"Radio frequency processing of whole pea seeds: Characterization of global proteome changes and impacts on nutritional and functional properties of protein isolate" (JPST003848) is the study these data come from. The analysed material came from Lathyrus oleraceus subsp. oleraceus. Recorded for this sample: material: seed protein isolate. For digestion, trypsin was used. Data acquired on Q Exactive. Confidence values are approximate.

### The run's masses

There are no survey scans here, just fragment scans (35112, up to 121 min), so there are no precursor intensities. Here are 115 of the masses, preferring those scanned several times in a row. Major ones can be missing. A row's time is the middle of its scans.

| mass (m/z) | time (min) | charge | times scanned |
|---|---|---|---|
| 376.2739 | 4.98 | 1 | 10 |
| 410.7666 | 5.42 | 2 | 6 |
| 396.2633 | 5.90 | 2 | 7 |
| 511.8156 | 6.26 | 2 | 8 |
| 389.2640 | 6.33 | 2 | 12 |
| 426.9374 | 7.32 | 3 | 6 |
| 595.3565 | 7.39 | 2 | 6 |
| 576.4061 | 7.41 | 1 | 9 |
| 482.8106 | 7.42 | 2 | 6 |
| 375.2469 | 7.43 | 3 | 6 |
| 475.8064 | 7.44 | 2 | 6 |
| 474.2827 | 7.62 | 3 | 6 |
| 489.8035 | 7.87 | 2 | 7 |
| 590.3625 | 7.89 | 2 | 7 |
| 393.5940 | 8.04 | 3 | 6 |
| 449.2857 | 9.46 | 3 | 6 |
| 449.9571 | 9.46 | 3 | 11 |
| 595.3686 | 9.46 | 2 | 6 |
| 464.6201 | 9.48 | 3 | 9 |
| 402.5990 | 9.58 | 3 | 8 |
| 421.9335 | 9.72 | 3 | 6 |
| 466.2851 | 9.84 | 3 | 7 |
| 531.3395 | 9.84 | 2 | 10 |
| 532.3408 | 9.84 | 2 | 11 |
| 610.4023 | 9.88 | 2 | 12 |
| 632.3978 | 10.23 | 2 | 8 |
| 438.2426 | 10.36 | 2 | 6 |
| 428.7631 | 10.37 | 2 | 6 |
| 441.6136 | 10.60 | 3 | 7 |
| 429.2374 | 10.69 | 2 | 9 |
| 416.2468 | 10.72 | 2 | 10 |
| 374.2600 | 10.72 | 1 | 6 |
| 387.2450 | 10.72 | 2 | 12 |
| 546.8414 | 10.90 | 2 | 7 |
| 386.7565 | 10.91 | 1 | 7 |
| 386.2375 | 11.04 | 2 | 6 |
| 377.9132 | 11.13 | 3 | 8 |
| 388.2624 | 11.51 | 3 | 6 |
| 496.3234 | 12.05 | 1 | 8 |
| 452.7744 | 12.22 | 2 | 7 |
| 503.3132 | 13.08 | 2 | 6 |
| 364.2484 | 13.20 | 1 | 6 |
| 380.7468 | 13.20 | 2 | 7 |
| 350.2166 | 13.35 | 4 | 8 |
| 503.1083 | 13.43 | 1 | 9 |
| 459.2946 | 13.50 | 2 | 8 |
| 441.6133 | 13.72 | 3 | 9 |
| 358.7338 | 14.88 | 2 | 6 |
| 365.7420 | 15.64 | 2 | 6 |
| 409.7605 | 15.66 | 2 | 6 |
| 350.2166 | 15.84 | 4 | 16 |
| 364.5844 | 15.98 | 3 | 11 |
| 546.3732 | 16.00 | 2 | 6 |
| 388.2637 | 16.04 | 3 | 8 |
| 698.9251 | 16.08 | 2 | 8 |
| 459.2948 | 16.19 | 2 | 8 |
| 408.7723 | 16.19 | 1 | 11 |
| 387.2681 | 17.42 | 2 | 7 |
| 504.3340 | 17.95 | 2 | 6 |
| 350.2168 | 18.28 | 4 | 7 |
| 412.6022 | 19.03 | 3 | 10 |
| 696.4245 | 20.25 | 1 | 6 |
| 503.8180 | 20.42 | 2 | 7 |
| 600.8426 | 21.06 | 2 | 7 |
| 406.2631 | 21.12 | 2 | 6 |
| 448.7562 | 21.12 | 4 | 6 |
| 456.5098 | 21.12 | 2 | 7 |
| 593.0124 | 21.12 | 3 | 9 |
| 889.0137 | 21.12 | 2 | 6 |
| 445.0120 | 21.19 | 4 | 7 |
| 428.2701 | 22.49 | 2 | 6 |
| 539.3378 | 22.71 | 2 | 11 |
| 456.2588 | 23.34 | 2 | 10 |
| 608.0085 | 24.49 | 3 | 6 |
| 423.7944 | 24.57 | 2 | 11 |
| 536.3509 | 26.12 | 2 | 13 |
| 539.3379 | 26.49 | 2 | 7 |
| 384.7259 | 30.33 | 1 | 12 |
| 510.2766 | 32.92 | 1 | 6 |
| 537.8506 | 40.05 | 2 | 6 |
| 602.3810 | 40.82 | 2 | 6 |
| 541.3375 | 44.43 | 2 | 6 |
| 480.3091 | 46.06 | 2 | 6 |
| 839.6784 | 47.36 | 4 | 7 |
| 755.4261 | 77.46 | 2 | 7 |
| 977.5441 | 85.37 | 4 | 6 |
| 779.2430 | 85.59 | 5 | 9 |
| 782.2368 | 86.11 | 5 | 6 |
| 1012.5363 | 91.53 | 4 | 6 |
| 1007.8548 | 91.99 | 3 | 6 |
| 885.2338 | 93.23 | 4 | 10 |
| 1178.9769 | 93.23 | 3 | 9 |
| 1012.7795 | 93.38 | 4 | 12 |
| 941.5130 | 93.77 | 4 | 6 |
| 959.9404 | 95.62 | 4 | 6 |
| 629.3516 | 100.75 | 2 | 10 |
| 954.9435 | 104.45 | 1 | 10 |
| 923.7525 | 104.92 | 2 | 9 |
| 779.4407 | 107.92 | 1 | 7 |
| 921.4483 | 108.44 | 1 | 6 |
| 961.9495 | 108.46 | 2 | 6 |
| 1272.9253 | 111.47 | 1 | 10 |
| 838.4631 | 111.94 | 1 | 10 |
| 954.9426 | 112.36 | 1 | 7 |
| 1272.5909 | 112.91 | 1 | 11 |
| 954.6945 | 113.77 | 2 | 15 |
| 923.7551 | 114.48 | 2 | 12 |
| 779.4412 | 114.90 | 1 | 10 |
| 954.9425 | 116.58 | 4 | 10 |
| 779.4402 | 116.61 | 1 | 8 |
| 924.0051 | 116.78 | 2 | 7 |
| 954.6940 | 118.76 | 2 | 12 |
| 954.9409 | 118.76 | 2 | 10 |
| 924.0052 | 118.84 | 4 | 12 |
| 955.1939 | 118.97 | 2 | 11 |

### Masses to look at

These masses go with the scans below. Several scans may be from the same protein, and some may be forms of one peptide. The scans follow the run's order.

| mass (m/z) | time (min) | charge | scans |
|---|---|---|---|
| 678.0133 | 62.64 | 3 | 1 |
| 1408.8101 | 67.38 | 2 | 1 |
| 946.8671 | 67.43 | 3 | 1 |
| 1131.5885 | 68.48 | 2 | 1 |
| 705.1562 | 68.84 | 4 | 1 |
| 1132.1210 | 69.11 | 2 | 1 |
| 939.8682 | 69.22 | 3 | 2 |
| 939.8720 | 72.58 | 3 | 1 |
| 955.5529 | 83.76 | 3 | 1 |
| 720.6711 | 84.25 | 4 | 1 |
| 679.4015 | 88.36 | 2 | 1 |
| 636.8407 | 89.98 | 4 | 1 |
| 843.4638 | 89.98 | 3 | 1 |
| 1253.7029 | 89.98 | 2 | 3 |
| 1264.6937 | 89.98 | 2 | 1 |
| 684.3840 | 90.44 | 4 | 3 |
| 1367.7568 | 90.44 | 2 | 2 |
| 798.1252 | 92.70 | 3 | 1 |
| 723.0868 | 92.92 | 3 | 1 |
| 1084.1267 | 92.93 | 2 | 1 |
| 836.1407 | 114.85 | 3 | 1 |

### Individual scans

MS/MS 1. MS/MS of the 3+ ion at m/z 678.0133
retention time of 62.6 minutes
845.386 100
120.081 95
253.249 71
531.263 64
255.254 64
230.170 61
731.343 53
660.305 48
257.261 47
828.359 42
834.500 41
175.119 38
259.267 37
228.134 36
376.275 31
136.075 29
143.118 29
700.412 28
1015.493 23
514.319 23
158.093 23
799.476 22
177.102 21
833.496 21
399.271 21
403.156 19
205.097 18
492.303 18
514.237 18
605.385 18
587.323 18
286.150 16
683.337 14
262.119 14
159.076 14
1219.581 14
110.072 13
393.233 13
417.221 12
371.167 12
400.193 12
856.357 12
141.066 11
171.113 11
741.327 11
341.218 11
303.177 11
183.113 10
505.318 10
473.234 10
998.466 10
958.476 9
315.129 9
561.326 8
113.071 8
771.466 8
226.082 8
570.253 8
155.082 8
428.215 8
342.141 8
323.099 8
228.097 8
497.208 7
Peak identities:
y1	175.12
y2	303.18
y3	417.22
y4	531.26
y5	660.31
y6	731.34
y7	845.39
y8	958.48
y9	1015.49
y11	1219.58
b2	159.08
b5	473.23
y1-NH3	158.09
y2-NH3	286.15
y3-NH3	400.19
y4-NH3	514.24
y7-NH3	828.36
y9-NH3	998.47
b2-H2O	141.07
b3-H2O	228.10
b4-H2O	342.14
b6-NH3	570.25
b7-NH3	683.34
internal-LG-CO	143.12
internal-LG	171.11
internal-GF-CO	177.10
internal-GF	205.10
internal-NL	228.13
internal-GFG	262.12
internal-NAE	315.13
internal-LNL	341.22
internal-INAE	428.22
imm(F)	120.08
Leading candidate: ASSNLNLLGFGINAENNQR (99%)
From: Cupin type-1 domain-containing protein (KIW84_050650, A0A9D5AEW2)

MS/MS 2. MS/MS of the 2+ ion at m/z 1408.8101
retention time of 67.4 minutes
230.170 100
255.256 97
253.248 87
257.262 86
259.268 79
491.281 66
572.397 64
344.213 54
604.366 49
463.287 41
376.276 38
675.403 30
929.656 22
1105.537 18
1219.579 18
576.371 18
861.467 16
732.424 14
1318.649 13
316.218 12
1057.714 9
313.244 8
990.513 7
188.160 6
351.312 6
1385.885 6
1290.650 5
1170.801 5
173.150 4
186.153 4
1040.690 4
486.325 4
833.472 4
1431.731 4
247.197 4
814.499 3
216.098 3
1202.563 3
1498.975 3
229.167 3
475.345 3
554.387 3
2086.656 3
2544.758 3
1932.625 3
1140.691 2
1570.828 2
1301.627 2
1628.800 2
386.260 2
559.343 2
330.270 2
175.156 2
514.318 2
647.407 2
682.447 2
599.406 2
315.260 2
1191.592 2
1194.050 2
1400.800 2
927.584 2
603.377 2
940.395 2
Peak identities:
y1	376.28
y2	475.35
y3	572.40
y4	929.66
y5	1057.71
y6	1170.80
y8	1385.89
y9	1498.98
b1	344.21
b2	491.28
b3	604.37
b4	675.40
b5	732.42
b6	861.47
b7	990.51
b8	1105.54
b9	1219.58
b10	1318.65
b11	1431.73
y3-H2O	554.39
y5-NH3	1040.69
b9-NH3	1202.56
b10-NH3	1301.63
b13-H2O	1628.80
a1	316.22
a2	463.29
a3	576.37
a4	647.41
a6	833.47
a9	1191.59
a10	1290.65
internal-SQ	216.10
internal-QK(tmt)	486.33
internal-IQK(tmt)	599.41
internal-QK(tmt)PV	682.45
intact tag	230.17
Leading candidate: (tmt)-NFLAGEEDNVISQIQK(tmt)PVK(tmt) (99%)
From: Cupin type-1 domain-containing protein (KIW84_050650, A0A9D5AEW2)

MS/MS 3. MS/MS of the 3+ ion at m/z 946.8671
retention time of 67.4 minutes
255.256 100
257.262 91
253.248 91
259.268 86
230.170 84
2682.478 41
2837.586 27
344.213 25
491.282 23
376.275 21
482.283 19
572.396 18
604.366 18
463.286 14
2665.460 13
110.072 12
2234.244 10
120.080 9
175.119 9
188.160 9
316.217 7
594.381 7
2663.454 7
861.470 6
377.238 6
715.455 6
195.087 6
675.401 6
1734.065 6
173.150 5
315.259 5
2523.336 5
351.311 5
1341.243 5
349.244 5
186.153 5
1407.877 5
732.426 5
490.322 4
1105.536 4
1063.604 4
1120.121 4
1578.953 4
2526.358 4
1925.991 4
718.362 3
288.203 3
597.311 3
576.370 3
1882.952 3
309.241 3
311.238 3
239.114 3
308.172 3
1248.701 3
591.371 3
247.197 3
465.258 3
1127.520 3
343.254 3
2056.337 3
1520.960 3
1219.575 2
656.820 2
Peak identities: none made
Leading candidate: no peptide assigned

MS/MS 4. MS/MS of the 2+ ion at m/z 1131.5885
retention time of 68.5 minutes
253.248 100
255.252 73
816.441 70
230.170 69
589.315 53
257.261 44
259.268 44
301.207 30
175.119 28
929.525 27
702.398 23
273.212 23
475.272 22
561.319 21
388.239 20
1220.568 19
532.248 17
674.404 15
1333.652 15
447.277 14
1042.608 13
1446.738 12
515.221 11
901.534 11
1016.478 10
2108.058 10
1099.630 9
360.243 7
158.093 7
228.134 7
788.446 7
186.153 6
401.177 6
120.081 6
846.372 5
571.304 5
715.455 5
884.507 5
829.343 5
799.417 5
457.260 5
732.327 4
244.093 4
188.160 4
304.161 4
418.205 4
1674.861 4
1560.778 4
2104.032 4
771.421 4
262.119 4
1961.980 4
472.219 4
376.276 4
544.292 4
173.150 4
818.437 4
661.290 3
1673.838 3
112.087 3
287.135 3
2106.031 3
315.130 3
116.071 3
Peak identities:
y1	175.12
y2	304.16
y3	418.21
y4	532.25
y5	661.29
y6	732.33
y7	846.37
y9	1016.48
y11	1220.57
y12	1333.65
y13	1446.74
y14	1560.78
y18	1961.98
b1	301.21
b2	388.24
b3	475.27
b4	589.32
b5	702.40
b6	816.44
b7	929.53
b8	1042.61
b9	1099.63
y1-NH3	158.09
y2-NH3	287.14
y3-NH3	401.18
y4-NH3	515.22
y7-NH3	829.34
b3-H2O	457.26
b4-H2O	571.30
b6-NH3	799.42
a1	273.21
a2	360.24
a3	447.28
a4	561.32
a5	674.40
a6	788.45
a7	901.53
internal-NL	228.13
internal-EN	244.09
internal-GFG	262.12
internal-NAE	315.13
imm(R-NH3)	112.09
imm(F)	120.08
intact tag	230.17
Leading candidate: (tmt)-ASSNLNLLGFGINAENNQ(deam)R (99%)
From: Cupin type-1 domain-containing protein (KIW84_050650, A0A9D5AEW2)

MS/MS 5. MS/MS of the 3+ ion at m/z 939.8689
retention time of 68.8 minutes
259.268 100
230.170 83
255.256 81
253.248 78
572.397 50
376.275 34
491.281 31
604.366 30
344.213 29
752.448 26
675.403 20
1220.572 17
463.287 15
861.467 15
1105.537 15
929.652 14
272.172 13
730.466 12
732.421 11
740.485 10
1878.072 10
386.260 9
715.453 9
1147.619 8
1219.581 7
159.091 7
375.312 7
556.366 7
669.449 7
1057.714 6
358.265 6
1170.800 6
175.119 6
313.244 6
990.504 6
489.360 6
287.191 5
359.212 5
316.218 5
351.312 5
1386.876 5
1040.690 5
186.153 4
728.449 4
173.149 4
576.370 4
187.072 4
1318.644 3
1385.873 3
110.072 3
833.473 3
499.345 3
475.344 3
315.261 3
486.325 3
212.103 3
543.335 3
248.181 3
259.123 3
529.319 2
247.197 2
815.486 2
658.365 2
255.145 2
Relative to scan 2, this peptide measures about 0.98 Da heavier. Shared peaks include scan 2's b9, b10, y1, y2, y3, y4, y5 and y6. Shifted by that mass: scan 2's y8 to 1386.88.
Peak identities:
y1	376.28
y2	475.34
y3	572.40
y4	929.65
y5	1057.71
y6	1170.80
y8	1386.88
b1	344.21
b2	491.28
b3	604.37
b4	675.40
b5	732.42
b6	861.47
b7	990.50
b8	1105.54
b9	1219.58
b10	1318.64
y1-H2O	358.27
y5-NH3	1040.69
a1	316.22
a2	463.29
a3	576.37
a6	833.47
internal-Q(deam)IQK(tmt)	728.45
intact tag	230.17
Leading candidate: (tmt)-NFLAGEEDNVISQ(deam)IQK(tmt)PVK(tmt) (85%); alternatively (tmt)-NFLAGEEDNVISQIQK(tmt)PVK(tmt) with an M+1 precursor (10%)
From: Cupin type-1 domain-containing protein (KIW84_050650, A0A9D5AEW2)

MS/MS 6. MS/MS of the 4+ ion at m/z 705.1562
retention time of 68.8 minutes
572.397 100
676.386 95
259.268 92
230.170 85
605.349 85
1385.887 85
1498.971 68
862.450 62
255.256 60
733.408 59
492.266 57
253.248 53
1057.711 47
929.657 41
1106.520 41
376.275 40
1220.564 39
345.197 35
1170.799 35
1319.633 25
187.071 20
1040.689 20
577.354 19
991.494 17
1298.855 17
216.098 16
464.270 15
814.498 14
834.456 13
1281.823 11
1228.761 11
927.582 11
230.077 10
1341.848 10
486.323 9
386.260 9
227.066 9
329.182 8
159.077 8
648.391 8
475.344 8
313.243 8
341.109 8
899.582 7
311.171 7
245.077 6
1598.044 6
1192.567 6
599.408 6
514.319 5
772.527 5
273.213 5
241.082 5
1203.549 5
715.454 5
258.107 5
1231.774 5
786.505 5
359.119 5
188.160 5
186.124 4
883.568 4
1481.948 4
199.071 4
Same neutral mass as scan 5, at another charge and at about the same time. A modification may sit on another residue here, which would move the fragments between the two sites. The peaks in common include that scan's y1, y2, y3, y4, y5 and y6.
Peak identities:
y1	376.28
y2	475.34
y3	572.40
y4	929.66
y5	1057.71
y6	1170.80
y7	1298.86
y8	1385.89
y9	1498.97
y10	1598.04
b1	345.20
b2	492.27
b3	605.35
b4	676.39
b5	733.41
b6	862.45
b7	991.49
b8	1106.52
b9	1220.56
b10	1319.63
y5-NH3	1040.69
y7-NH3	1281.82
y9-NH3	1481.95
a2	464.27
a3	577.35
a4	648.39
a6	834.46
a9	1192.57
internal-GE-CO	159.08
internal-GE	187.07
internal-SQ	216.10
internal-ED-H2O	227.07
internal-DN	230.08
internal-ED	245.08
internal-AGE	258.11
internal-ISQ-H2O	311.17
internal-ISQ	329.18
internal-EDN-H2O	341.11
internal-EDN	359.12
internal-QK(tmt)	486.32
internal-IQK(tmt)	599.41
intact tag	230.17
Leading candidate: (tmt)-N(deam)FLAGEEDNVISQIQK(tmt)PVK(tmt) (99%)
From: Cupin type-1 domain-containing protein (KIW84_050650, A0A9D5AEW2)

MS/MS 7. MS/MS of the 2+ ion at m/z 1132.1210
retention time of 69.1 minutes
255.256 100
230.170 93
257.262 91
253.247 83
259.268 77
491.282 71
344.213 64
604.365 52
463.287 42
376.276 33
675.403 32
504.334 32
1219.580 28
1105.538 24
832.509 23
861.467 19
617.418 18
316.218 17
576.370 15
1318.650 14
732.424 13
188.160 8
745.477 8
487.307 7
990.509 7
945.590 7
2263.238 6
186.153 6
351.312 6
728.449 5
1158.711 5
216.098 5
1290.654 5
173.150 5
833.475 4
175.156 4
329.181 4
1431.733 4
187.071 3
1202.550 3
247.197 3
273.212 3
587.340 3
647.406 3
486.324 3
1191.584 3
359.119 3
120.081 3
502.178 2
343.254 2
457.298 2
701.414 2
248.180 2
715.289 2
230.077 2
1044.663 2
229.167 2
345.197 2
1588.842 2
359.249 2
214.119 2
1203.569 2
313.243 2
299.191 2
Against scan 2, this peptide measures about 553.38 Da lighter. Recurring here: that scan's b5, b6, b7, b8, b9, b10, b11 and y1. Moved by the same mass: scan 2's y5 to 504.33 (y2 here), y6 to 617.42 (y3 here), y8 to 832.51 (y5 here), y9 to 945.59 (y6 here).
Peak identities:
y1	376.28
y2	504.33
y3	617.42
y4	745.48
y5	832.51
y6	945.59
y7	1044.66
y8	1158.71
y12	1588.84
b1	344.21
b2	491.28
b3	604.37
b4	675.40
b5	732.42
b6	861.47
b7	990.51
b8	1105.54
b9	1219.58
b10	1318.65
b11	1431.73
y1-NH3	359.25
y2-H2O	486.32
y2-NH3	487.31
y4-NH3	728.45
b3-NH3	587.34
b9-NH3	1202.55
a1	316.22
a2	463.29
a3	576.37
a4	647.41
a6	833.48
a9	1191.58
a10	1290.65
p	2263.24
internal-GE	187.07
internal-NV	214.12
internal-SQ	216.10
internal-DN	230.08
internal-ISQ	329.18
internal-EDN	359.12
imm(F)	120.08
intact tag	230.17
Leading candidate: (tmt)-NFLAGEEDNVISQIQK(tmt) (99%)
From: Cupin type-1 domain-containing protein (KIW84_050650, A0A9D5AEW2)

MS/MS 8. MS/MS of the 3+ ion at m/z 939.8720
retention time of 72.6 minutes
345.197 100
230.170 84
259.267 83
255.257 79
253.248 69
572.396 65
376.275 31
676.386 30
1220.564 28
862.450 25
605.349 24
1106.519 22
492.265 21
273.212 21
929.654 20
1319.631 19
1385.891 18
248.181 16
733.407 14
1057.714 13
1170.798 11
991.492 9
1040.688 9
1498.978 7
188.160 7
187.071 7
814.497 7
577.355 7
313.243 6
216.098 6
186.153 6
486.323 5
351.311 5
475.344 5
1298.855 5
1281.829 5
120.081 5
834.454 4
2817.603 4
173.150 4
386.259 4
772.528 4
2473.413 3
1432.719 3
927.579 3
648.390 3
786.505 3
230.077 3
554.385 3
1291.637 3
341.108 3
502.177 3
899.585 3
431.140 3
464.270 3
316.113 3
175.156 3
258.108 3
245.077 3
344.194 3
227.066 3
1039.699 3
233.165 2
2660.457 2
Same neutral mass as scan 6, at another charge, but 4 min later. The peaks in common include that scan's y2, y3, y4, y5, y6, y7, y8 and y9.
Peak identities:
y1	376.28
y2	475.34
y3	572.40
y4	929.65
y5	1057.71
y6	1170.80
y7	1298.86
y8	1385.89
y9	1498.98
y18	2473.41
b1	345.20
b2	492.27
b3	605.35
b4	676.39
b5	733.41
b6	862.45
b7	991.49
b8	1106.52
b9	1220.56
b10	1319.63
b11	1432.72
y3-H2O	554.39
y5-NH3	1040.69
y7-NH3	1281.83
a2	464.27
a3	577.36
a4	648.39
a6	834.45
a10	1291.64
p	2817.60
internal-GE	187.07
internal-SQ	216.10
internal-ED-H2O	227.07
internal-DN	230.08
internal-ED	245.08
internal-AGE	258.11
internal-GEE	316.11
internal-GEED	431.14
internal-QK(tmt)	486.32
imm(F)	120.08
intact tag	230.17
Leading candidate: (tmt)-N(deam)FLAGEEDNVISQIQK(tmt)PVK(tmt) (99%)
From: Cupin type-1 domain-containing protein (KIW84_050650, A0A9D5AEW2)

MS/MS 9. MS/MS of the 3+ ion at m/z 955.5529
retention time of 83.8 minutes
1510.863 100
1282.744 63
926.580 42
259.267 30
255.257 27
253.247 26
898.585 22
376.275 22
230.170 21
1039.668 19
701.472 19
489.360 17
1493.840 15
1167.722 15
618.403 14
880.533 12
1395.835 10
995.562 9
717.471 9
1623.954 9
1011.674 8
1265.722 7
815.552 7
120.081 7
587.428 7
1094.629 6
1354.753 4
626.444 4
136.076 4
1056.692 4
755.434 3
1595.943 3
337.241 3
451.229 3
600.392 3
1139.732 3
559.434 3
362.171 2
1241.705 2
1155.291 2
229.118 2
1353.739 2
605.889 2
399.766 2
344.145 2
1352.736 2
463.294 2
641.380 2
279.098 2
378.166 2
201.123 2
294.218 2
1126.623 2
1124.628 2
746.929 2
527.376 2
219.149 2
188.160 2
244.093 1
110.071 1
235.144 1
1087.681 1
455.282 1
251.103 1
Peak identities:
y1	376.28
y2	489.36
y3	618.40
y4	717.47
y5	880.53
y6	995.56
y7	1094.63
y8	1241.71
b1	587.43
b1^2	294.22
b2	701.47
b3^2	399.77
b4	926.58
b5	1039.67
b6	1167.72
b7	1282.74
b8	1395.84
b9	1510.86
b10	1623.95
y3-H2O	600.39
b4-NH3^2	455.28
b7-NH3	1265.72
b9-NH3	1493.84
b9-H2O^2	746.93
a1	559.43
a4	898.59
a5	1011.67
a6	1139.73
a10	1595.94
internal-DL-CO	201.12
internal-DL	229.12
internal-QD	244.09
internal-N(deam)Y-CO	251.10
internal-N(deam)Y	279.10
internal-DLD	344.15
internal-FVN(deam)	362.17
internal-VN(deam)Y	378.17
imm(F)	120.08
imm(Y)	136.08
intact tag	230.17
Leading candidate: (tmt)-K(tmt)NPQLQDLDIFVN(deam)YVEIK(tmt) (99%)
From: Cupin type-1 domain-containing protein (KIW84_050650, A0A9D5AEW2)

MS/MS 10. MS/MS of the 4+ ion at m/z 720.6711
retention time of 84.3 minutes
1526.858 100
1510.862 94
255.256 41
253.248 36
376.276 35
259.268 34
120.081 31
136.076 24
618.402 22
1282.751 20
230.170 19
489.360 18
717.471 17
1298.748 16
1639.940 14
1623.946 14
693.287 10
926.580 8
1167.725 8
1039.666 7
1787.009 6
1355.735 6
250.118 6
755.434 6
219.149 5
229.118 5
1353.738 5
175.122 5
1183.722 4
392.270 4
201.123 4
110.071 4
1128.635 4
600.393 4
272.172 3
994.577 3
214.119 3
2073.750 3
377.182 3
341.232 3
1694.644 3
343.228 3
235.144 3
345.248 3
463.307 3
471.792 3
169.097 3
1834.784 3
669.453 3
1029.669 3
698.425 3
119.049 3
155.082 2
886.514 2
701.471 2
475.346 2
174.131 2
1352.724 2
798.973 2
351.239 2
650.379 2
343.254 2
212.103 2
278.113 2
Peak identities: none made
Leading candidate: no reliable match

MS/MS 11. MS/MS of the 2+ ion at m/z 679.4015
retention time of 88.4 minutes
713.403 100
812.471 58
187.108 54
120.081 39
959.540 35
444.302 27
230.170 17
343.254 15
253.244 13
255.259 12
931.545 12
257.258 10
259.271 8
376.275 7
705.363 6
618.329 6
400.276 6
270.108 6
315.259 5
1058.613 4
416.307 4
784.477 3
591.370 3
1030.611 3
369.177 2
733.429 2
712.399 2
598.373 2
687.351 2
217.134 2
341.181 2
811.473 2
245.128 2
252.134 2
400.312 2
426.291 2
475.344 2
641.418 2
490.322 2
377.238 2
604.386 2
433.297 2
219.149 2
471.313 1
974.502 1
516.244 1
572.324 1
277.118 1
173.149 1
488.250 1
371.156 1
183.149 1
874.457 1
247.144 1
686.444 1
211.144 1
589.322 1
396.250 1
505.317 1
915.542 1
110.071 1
Peak identities:
y2	187.11
b1	343.25
b2	444.30
b4	598.37
b5	713.40
b6	812.47
b7	959.54
b8	1058.61
b2-H2O	426.29
a1	315.26
a2	416.31
a6	784.48
a7	931.55
a8	1030.61
internal-IP-CO	183.15
internal-IP	211.14
internal-VF-CO	219.15
internal-VF	247.14
internal-PGD	270.11
internal-PGDV	369.18
internal-TPGD	371.16
internal-PGDVF	516.24
imm(F)	120.08
intact tag	230.17
Leading candidate: (tmt)-LTPGDVFVIPA (99%)
From: Cupin type-1 domain-containing protein (KIW84_050650, A0A9D5AEW2)

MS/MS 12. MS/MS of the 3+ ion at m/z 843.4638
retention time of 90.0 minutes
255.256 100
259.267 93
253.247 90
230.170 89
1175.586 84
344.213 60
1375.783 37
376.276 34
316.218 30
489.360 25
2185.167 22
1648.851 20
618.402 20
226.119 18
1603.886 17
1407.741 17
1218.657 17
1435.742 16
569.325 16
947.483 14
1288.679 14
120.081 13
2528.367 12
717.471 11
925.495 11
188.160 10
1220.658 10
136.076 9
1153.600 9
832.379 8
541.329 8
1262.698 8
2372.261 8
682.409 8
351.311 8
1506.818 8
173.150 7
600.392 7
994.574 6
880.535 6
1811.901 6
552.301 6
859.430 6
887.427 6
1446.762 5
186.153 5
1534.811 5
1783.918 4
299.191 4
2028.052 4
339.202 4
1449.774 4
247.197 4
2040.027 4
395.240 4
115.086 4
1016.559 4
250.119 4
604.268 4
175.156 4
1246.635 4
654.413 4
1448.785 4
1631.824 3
Relative to scan 9, the neutral mass is about 336.27 Da lighter. The peaks in common include scan 9's y1, y2, y3, y4 and y5.
Peak identities:
y1	376.28
y2	489.36
y3	618.40
y4	717.47
y5	880.54
y6	994.57
y11	1603.89
y16	2185.17
b1	344.21
b3	569.33
b4	682.41
b6	925.50
b8	1175.59
b9	1288.68
b10	1435.74
b11	1534.81
b12	1648.85
b13	1811.90
b15	2040.03
y3-H2O	600.39
b3-NH3	552.30
b12-NH3	1631.82
a1	316.22
a3	541.33
a4	654.41
a10	1407.74
a11	1506.82
a13	1783.92
p	2528.37
internal-PQ	226.12
internal-PQL	339.20
imm(F)	120.08
imm(Y)	136.08
intact tag	230.17
Leading candidate: (tmt)-NPQLQDLDIFVNYVEIK(tmt) with a sodium ion in place of a proton (+21.982 Da); the site is not settled (90%)
From: Cupin type-1 domain-containing protein (KIW84_050650, A0A9D5AEW2)

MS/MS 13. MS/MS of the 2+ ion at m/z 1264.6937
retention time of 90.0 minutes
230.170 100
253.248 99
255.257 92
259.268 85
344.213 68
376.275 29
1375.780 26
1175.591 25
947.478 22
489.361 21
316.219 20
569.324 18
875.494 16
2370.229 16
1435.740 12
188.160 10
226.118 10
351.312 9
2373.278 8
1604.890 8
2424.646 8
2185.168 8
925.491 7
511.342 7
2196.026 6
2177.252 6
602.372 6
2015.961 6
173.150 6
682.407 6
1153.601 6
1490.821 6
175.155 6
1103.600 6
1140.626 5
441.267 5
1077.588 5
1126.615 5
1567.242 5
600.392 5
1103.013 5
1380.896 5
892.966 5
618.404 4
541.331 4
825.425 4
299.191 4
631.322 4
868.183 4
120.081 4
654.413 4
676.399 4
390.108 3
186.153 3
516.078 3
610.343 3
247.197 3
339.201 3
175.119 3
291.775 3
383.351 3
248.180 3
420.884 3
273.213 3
The same neutral mass as scan 12, at another charge and at about the same time. The peaks in common include that scan's b4, b6, b8, b10, y1, y2, y3 and y16.
Peak identities:
y1	376.28
y2	489.36
y3	618.40
y10	1490.82
y16	2185.17
b1	344.21
b2	441.27
b3	569.32
b4	682.41
b6	925.49
b8	1175.59
b10	1435.74
y3-H2O	600.39
a1	316.22
a3	541.33
a4	654.41
internal-PQL	339.20
imm(F)	120.08
intact tag	230.17
Leading candidate: (tmt)-NPQLQDLDIFVNYVEIK(tmt) plus a sodium ion in place of a proton (+21.982 Da), site not determined (90%)
From: Cupin type-1 domain-containing protein (KIW84_050650, A0A9D5AEW2)

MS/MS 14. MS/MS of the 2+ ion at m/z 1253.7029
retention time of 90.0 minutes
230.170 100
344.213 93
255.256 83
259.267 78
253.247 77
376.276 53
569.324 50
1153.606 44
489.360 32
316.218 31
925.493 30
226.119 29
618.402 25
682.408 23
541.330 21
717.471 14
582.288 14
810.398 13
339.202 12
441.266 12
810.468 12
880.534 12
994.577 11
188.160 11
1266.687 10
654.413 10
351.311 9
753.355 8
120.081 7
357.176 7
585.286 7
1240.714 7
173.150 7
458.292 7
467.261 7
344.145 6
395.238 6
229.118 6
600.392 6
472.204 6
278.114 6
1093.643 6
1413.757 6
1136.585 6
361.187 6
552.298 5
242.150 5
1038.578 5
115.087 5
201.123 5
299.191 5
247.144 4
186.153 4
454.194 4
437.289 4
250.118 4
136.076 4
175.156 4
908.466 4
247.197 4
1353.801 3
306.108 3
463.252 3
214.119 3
Against scan 12, this peptide measures about 21.98 Da lighter. Recurring here: that scan's b4, b6, y1, y2, y3, y4, y5 and y6. Moved by the same mass: scan 12's b8 to 1153.61, b9 to 1266.69, b10 to 1413.76.
Peak identities:
y1	376.28
y2	489.36
y3	618.40
y4	717.47
y5	880.53
y6	994.58
y7	1093.64
y8	1240.71
y9	1353.80
b1	344.21
b2	441.27
b3	569.32
b4	682.41
b5	810.47
b6	925.49
b7	1038.58
b8	1153.61
b9	1266.69
b10	1413.76
y3-H2O	600.39
b3-NH3	552.30
b6-NH3	908.47
b8-NH3	1136.59
a1	316.22
a3	541.33
a4	654.41
internal-DL-CO	201.12
internal-VN	214.12
internal-PQ	226.12
internal-DL	229.12
internal-QL	242.15
internal-FV	247.14
internal-NY-CO	250.12
internal-NY	278.11
internal-PQL	339.20
internal-DLD	344.15
internal-LQD	357.18
internal-FVN	361.19
internal-PQLQ	467.26
internal-QDLD	472.20
internal-PQLQD	582.29
imm(F)	120.08
imm(Y)	136.08
intact tag	230.17
Leading candidate: (tmt)-NPQLQDLDIFVNYVEIK(tmt) (99%)
From: Cupin type-1 domain-containing protein (KIW84_050650, A0A9D5AEW2)

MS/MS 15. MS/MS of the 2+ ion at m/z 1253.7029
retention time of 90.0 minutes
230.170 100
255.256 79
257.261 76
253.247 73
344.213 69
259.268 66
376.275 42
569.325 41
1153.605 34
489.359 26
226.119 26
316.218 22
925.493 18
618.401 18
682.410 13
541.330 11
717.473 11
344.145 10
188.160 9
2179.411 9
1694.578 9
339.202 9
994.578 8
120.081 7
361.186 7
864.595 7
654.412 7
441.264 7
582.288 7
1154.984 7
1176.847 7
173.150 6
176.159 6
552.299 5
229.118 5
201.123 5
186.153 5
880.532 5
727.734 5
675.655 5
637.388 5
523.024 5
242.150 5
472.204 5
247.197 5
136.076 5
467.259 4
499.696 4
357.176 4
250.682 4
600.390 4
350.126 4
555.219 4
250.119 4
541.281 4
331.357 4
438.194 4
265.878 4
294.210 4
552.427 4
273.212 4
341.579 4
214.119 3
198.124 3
Same precursor as scan 14 and at about the same time. Recurring here: that scan's b6, b8, y1, y2, y3, y4, y5 and y6.
Peak identities:
y1	376.28
y2	489.36
y3	618.40
y4	717.47
y5	880.53
y6	994.58
b1	344.21
b2	441.26
b3	569.33
b4	682.41
b6	925.49
b8	1153.61
y3-H2O	600.39
b3-NH3	552.30
a1	316.22
a3	541.33
a4	654.41
internal-PQL	339.20
internal-DLD	344.15
internal-LQD	357.18
internal-FVN	361.19
internal-PQLQ	467.26
internal-QDLD	472.20
internal-PQLQD	582.29
imm(F)	120.08
imm(Y)	136.08
intact tag	230.17
Leading candidate: (tmt)-NPQLQDLDIFVNYVEIK(tmt) (99%)
From: Cupin type-1 domain-containing protein (KIW84_050650, A0A9D5AEW2)

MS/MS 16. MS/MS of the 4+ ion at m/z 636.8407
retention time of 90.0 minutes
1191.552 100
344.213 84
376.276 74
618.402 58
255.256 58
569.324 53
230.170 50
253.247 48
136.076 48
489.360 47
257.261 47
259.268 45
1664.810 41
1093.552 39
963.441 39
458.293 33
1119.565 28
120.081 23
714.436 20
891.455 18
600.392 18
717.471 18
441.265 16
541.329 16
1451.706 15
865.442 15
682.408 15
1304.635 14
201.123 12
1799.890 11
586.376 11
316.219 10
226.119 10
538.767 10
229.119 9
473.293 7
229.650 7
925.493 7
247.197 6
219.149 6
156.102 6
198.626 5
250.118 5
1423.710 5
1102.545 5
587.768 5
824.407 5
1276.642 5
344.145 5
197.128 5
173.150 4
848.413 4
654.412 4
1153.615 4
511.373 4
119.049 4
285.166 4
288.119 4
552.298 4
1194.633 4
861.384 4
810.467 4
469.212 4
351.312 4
Against scan 14, the neutral mass is about 37.94 Da heavier. Recurring here: that scan's b2, b3, b4, b5, y1, y2, y3 and y4. Shifted by that mass: scan 14's b6 to 963.44, b8 to 1191.55, b9 to 1304.64, b10 to 1451.71.
Peak identities:
y1	376.28
y2	489.36
y3	618.40
y4	717.47
b1	344.21
b2	441.27
b3	569.32
b4	682.41
b5	810.47
b6	963.44
b8	1191.55
b9	1304.64
b10	1451.71
b12	1664.81
y3-H2O	600.39
b3-NH3	552.30
a1	316.22
a3	541.33
a4	654.41
a9	1276.64
a10	1423.71
internal-LD-CO	201.12
internal-PQ	226.12
internal-LD	229.12
imm(F)	120.08
imm(Y)	136.08
intact tag	230.17
Leading candidate: (tmt)-NPQLQDLDIFVNYVEIK(tmt), carrying a calcium ion in place of two protons (+37.947 Da) at an undetermined site (90%)
From: Cupin type-1 domain-containing protein (KIW84_050650, A0A9D5AEW2)

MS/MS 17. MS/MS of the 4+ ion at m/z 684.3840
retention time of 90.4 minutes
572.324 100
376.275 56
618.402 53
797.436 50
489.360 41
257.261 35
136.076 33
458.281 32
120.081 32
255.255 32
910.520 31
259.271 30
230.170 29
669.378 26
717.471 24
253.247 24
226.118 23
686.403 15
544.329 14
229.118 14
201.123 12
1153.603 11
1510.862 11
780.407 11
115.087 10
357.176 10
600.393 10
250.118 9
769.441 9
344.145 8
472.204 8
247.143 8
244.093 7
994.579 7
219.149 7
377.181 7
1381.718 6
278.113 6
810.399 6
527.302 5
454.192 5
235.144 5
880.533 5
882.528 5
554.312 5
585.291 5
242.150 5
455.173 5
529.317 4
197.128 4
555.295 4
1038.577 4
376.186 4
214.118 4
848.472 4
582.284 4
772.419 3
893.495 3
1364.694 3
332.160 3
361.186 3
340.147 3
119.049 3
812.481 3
Against scan 9, this peptide measures about 130.13 Da lighter. The peaks in common include scan 9's y1, y2, y3, y4 and y5.
Peak identities:
y1	376.28
y2	489.36
y3	618.40
y4	717.47
y5	880.53
y6	994.58
b1	458.28
b2	572.32
b3	669.38
b4	797.44
b5	910.52
b6	1038.58
b7	1153.60
b9	1381.72
y3-H2O	600.39
b2-H2O	554.31
b2-NH3	555.30
b4-NH3	780.41
b5-NH3	893.50
b9-NH3	1364.69
a2	544.33
a4	769.44
a5	882.53
internal-DL-CO	201.12
internal-VN	214.12
internal-FV-CO	219.15
internal-PQ	226.12
internal-DL	229.12
internal-QL	242.15
internal-QD	244.09
internal-FV	247.14
internal-NY-CO	250.12
internal-NY	278.11
internal-DLD	344.15
internal-LQD	357.18
internal-FVN	361.19
internal-DIF	376.19
internal-VNY	377.18
internal-QDLD	472.20
internal-PQLQD	582.28
imm(F)	120.08
imm(Y)	136.08
intact tag	230.17
Leading candidate: (tmt)-K(succ)NPQLQDLDIFVNYVEIK(tmt) (90%)
From: Cupin type-1 domain-containing protein (KIW84_050650, A0A9D5AEW2)

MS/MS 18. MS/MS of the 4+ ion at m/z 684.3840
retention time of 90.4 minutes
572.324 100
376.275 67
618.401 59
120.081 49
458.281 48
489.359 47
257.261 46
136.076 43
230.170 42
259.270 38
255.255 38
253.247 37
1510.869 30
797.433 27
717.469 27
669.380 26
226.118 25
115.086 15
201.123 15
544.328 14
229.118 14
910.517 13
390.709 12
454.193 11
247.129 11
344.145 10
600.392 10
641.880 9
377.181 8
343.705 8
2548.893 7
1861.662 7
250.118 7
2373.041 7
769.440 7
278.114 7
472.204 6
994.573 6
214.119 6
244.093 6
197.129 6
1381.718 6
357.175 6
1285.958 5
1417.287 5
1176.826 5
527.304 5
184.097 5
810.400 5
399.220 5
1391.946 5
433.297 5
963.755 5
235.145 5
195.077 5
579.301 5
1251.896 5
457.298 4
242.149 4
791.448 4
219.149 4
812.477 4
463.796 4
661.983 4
Same precursor as scan 17 and at about the same time. Shared peaks include that scan's b4, b5, b9, y1, y2, y3, y4 and y6.
Peak identities:
y1	376.28
y2	489.36
y3	618.40
y4	717.47
y6	994.57
y11^2	791.45
b1	458.28
b2	572.32
b3	669.38
b4	797.43
b4^2	399.22
b5	910.52
b9	1381.72
y3-H2O	600.39
b4-NH3^2	390.71
a2	544.33
a4	769.44
internal-DL-CO	201.12
internal-VN	214.12
internal-PQ	226.12
internal-DL	229.12
internal-QL	242.15
internal-QD	244.09
internal-NY-CO	250.12
internal-NY	278.11
internal-DLD	344.15
internal-LQD	357.18
internal-VNY	377.18
internal-QDLD	472.20
imm(F)	120.08
imm(Y)	136.08
intact tag	230.17
Leading candidate: (tmt)-K(succ)NPQLQDLDIFVNYVEIK(tmt) (90%)
From: Cupin type-1 domain-containing protein (KIW84_050650, A0A9D5AEW2)

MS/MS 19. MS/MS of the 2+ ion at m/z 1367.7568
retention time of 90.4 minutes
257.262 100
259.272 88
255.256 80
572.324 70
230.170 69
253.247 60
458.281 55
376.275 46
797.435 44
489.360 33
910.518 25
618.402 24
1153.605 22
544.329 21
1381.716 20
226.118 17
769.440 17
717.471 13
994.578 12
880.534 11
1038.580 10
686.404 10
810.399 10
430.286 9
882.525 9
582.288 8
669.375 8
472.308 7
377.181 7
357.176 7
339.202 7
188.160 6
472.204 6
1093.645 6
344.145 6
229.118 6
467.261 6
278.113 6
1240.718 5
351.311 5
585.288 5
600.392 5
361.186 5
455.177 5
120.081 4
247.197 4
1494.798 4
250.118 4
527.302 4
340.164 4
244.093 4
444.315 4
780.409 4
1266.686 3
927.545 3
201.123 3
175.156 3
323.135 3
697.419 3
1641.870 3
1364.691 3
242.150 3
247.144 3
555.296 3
Same neutral mass as scan 17, at another charge and at about the same time. Shared peaks include scan 17's b7, b9, y1, y2, y3, y4, y5 and y6.
Peak identities:
y1	376.28
y2	489.36
y3	618.40
y4	717.47
y5	880.53
y6	994.58
y7	1093.65
y8	1240.72
b1	458.28
b2	572.32
b3	669.38
b4	797.44
b5	910.52
b6	1038.58
b7	1153.61
b8	1266.69
b9	1381.72
b10	1494.80
b11	1641.87
y3-H2O	600.39
b2-NH3	555.30
b4-NH3	780.41
b9-NH3	1364.69
a1	430.29
a2	544.33
a4	769.44
a5	882.53
internal-DL-CO	201.12
internal-PQ	226.12
internal-DL	229.12
internal-QL	242.15
internal-QD	244.09
internal-FV	247.14
internal-NY-CO	250.12
internal-NY	278.11
internal-PQL	339.20
internal-NPQ	340.16
internal-DLD	344.15
internal-LQD	357.18
internal-FVN	361.19
internal-VNY	377.18
internal-PQLQ	467.26
internal-QDLD	472.20
internal-PQLQD	582.29
imm(F)	120.08
intact tag	230.17
Leading candidate: (tmt)-K(succ)NPQLQDLDIFVNYVEIK(tmt) (90%)
From: Cupin type-1 domain-containing protein (KIW84_050650, A0A9D5AEW2)

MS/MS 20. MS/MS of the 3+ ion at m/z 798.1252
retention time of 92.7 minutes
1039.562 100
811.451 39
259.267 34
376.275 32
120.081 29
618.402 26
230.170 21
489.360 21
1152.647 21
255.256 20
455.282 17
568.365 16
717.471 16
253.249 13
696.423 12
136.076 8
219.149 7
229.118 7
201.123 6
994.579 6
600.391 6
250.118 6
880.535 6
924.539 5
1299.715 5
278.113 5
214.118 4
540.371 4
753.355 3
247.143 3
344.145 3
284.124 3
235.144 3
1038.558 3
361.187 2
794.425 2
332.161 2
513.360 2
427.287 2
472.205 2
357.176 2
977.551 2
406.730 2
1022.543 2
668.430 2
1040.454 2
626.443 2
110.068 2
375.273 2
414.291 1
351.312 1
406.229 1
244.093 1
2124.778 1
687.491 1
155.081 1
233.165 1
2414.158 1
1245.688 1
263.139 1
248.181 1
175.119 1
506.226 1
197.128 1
Compared with scan 14, this peptide measures about 114.04 Da lighter. The peaks in common include that scan's y1, y2, y3, y4, y5 and y6. Moved by the same mass: scan 14's b3 to 455.28 (b2 here), b4 to 568.37 (b3 here), b5 to 696.42 (b4 here), b6 to 811.45 (b5 here), b7 to 924.54 (b6 here).
Peak identities:
y1	376.28
y2	489.36
y3	618.40
y4	717.47
y5	880.54
y6	994.58
b2	455.28
b3	568.37
b4	696.42
b5	811.45
b6	924.54
b7	1039.56
b8	1152.65
b9	1299.72
y3-H2O	600.39
y6-NH3	977.55
b5-NH3	794.43
b7-NH3	1022.54
a2	427.29
a3	540.37
a4	668.43
internal-DL-CO	201.12
internal-VN	214.12
internal-FV-CO	219.15
internal-DL	229.12
internal-YV-CO	235.14
internal-QD	244.09
internal-FV	247.14
internal-NY-CO	250.12
internal-YV	263.14
internal-NY	278.11
internal-DLD	344.15
internal-LQD	357.18
internal-FVN	361.19
internal-QDLD	472.21
internal-NYVE	506.23
imm(F)	120.08
imm(Y)	136.08
intact tag	230.17
Leading candidate: (tmt)-PQLQDLDIFVNYVEIK(tmt) (99%)
From: Cupin type-1 domain-containing protein (KIW84_050650, A0A9D5AEW2)

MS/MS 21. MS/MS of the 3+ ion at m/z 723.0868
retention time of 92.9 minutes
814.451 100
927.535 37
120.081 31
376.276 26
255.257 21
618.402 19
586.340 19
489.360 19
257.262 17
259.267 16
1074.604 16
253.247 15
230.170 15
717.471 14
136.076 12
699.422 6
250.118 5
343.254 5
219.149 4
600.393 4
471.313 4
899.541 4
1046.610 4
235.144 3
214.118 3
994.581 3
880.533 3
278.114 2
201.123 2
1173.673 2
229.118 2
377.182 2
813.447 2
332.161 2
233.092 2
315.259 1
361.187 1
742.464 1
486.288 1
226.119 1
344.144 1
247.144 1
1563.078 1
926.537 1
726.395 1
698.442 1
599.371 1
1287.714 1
Compared with scan 20, the neutral mass is about 225.12 Da lighter. The peaks in common include scan 20's y1, y2, y3, y4, y5 and y6. Shifted by that mass: that scan's b3 to 343.25 (b1 here), b4 to 471.31 (b2 here), b5 to 586.34 (b3 here), b6 to 699.42 (b4 here), b7 to 814.45 (b5 here).
Peak identities:
y1	376.28
y2	489.36
y3	618.40
y4	717.47
y5	880.53
y6	994.58
b1	343.25
b2	471.31
b3	586.34
b4	699.42
b5	814.45
b6	927.54
b7	1074.60
b8	1173.67
b9	1287.71
y3-H2O	600.39
a1	315.26
a6	899.54
a7	1046.61
internal-DL-CO	201.12
internal-VN	214.12
internal-FV-CO	219.15
internal-DL	229.12
internal-FV	247.14
internal-NY-CO	250.12
internal-NY	278.11
internal-DLD	344.14
internal-FVN	361.19
internal-VNY	377.18
imm(F)	120.08
imm(Y)	136.08
intact tag	230.17
Leading candidate: (tmt)-LQDLDIFVNYVEIK(tmt) (99%)
From: Cupin type-1 domain-containing protein (KIW84_050650, A0A9D5AEW2)

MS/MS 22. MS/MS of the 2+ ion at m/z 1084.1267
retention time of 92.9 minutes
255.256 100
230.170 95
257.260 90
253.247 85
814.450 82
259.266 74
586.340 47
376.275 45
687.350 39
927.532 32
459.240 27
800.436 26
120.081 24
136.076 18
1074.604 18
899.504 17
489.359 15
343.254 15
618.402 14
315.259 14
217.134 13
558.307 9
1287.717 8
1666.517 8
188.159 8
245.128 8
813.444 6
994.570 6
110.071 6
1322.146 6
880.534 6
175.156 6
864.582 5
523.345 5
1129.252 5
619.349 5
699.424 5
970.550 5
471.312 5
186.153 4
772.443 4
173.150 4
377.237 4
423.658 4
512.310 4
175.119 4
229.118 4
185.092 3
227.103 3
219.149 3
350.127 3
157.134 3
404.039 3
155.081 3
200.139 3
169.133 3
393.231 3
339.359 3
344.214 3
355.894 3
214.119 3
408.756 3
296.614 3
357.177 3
Same neutral mass as scan 21, at another charge and at about the same time. Shared peaks include scan 21's b6, b7, b9, y1, y2, y3, y5 and y6.
Peak identities:
y1	376.28
y2	489.36
y3	618.40
y5	880.53
y6	994.57
b1	343.25
b2	471.31
b3	586.34
b4	699.42
b5	814.45
b6	927.53
b7	1074.60
b9	1287.72
a1	315.26
internal-QDL	357.18
imm(F)	120.08
imm(Y)	136.08
intact tag	230.17
Leading candidate: (tmt)-LQDLDIFVNYVEIK(tmt) (99%)
From: Cupin type-1 domain-containing protein (KIW84_050650, A0A9D5AEW2)

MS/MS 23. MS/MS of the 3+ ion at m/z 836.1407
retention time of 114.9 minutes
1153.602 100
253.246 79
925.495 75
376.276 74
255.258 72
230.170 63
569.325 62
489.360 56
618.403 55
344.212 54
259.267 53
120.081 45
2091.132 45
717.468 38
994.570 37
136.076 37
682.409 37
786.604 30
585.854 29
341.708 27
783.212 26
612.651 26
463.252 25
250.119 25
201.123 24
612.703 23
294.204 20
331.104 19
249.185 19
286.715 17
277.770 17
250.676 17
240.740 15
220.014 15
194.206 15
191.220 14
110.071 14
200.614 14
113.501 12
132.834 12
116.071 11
Same neutral mass as scan 14, at another charge, but 25 min later. Shared peaks include that scan's b4, b6, b8, y1, y2, y3, y4 and y6.
Peak identities:
y1	376.28
y2	489.36
y3	618.40
y4	717.47
y6	994.57
b1	344.21
b3	569.33
b4	682.41
b6	925.50
b8	1153.60
imm(F)	120.08
imm(Y)	136.08
intact tag	230.17
Leading candidate: (tmt)-NPQLQDLDIFVNYVEIK(tmt) (99%)
From: Cupin type-1 domain-containing protein (KIW84_050650, A0A9D5AEW2)

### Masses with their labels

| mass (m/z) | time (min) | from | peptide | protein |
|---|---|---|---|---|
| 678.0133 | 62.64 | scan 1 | ASSNLNLLGFGINAENNQR | Cupin type-1 domain-containing protein (A0A9D5AEW2) |
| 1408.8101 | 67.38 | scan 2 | (tmt)-NFLAGEEDNVISQIQK(tmt)PVK(tmt) | Cupin type-1 domain-containing protein (A0A9D5AEW2) |
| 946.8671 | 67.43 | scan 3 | no label | - |
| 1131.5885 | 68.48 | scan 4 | (tmt)-ASSNLNLLGFGINAENNQ(deam)R | Cupin type-1 domain-containing protein (A0A9D5AEW2) |
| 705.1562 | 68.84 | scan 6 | (tmt)-N(deam)FLAGEEDNVISQIQK(tmt)PVK(tmt) | Cupin type-1 domain-containing protein (A0A9D5AEW2) |
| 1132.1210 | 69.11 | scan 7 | (tmt)-NFLAGEEDNVISQIQK(tmt) | Cupin type-1 domain-containing protein (A0A9D5AEW2) |
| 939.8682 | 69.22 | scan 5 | (tmt)-NFLAGEEDNVISQ(deam)IQK(tmt)PVK(tmt) | Cupin type-1 domain-containing protein (A0A9D5AEW2) |
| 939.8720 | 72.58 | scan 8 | (tmt)-N(deam)FLAGEEDNVISQIQK(tmt)PVK(tmt) | Cupin type-1 domain-containing protein (A0A9D5AEW2) |
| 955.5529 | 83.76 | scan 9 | (tmt)-K(tmt)NPQLQDLDIFVN(deam)YVEIK(tmt) | Cupin type-1 domain-containing protein (A0A9D5AEW2) |
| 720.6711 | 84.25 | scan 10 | no label | - |
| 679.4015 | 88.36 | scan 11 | (tmt)-LTPGDVFVIPA | Cupin type-1 domain-containing protein (A0A9D5AEW2) |
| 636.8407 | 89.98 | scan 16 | (tmt)-NPQLQDLDIFVNYVEIK(tmt) with a calcium ion in place of two protons (+37.947 Da) (unlocalised) | Cupin type-1 domain-containing protein (A0A9D5AEW2) |
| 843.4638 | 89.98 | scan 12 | (tmt)-NPQLQDLDIFVNYVEIK(tmt) + a sodium ion in place of a proton (+21.982 Da) (site open) | Cupin type-1 domain-containing protein (A0A9D5AEW2) |
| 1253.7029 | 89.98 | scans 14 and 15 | (tmt)-NPQLQDLDIFVNYVEIK(tmt) | Cupin type-1 domain-containing protein (A0A9D5AEW2) |
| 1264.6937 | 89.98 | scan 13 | (tmt)-NPQLQDLDIFVNYVEIK(tmt) with a sodium ion in place of a proton (+21.982 Da) (unlocalised) | Cupin type-1 domain-containing protein (A0A9D5AEW2) |
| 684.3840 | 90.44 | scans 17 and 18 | (tmt)-K(succ)NPQLQDLDIFVNYVEIK(tmt) | Cupin type-1 domain-containing protein (A0A9D5AEW2) |
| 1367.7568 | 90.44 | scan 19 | (tmt)-K(succ)NPQLQDLDIFVNYVEIK(tmt) | Cupin type-1 domain-containing protein (A0A9D5AEW2) |
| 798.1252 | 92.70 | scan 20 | (tmt)-PQLQDLDIFVNYVEIK(tmt) | Cupin type-1 domain-containing protein (A0A9D5AEW2) |
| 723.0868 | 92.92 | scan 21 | (tmt)-LQDLDIFVNYVEIK(tmt) | Cupin type-1 domain-containing protein (A0A9D5AEW2) |
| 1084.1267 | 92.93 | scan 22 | (tmt)-LQDLDIFVNYVEIK(tmt) | Cupin type-1 domain-containing protein (A0A9D5AEW2) |
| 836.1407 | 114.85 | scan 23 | (tmt)-NPQLQDLDIFVNYVEIK(tmt) | Cupin type-1 domain-containing protein (A0A9D5AEW2) |

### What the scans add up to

- Scans 1, 2, 4, 5, 6, 7, 8, 9, 11, 12, 13, 14, 15, 16, 17, 18, 19, 20, 21, 22 and 23: 8 peptides of Cupin type-1 domain-containing protein (KIW84_050650, A0A9D5AEW2). These scans cover residues 277-294, 359-369 and 377-414 of its 463 residues.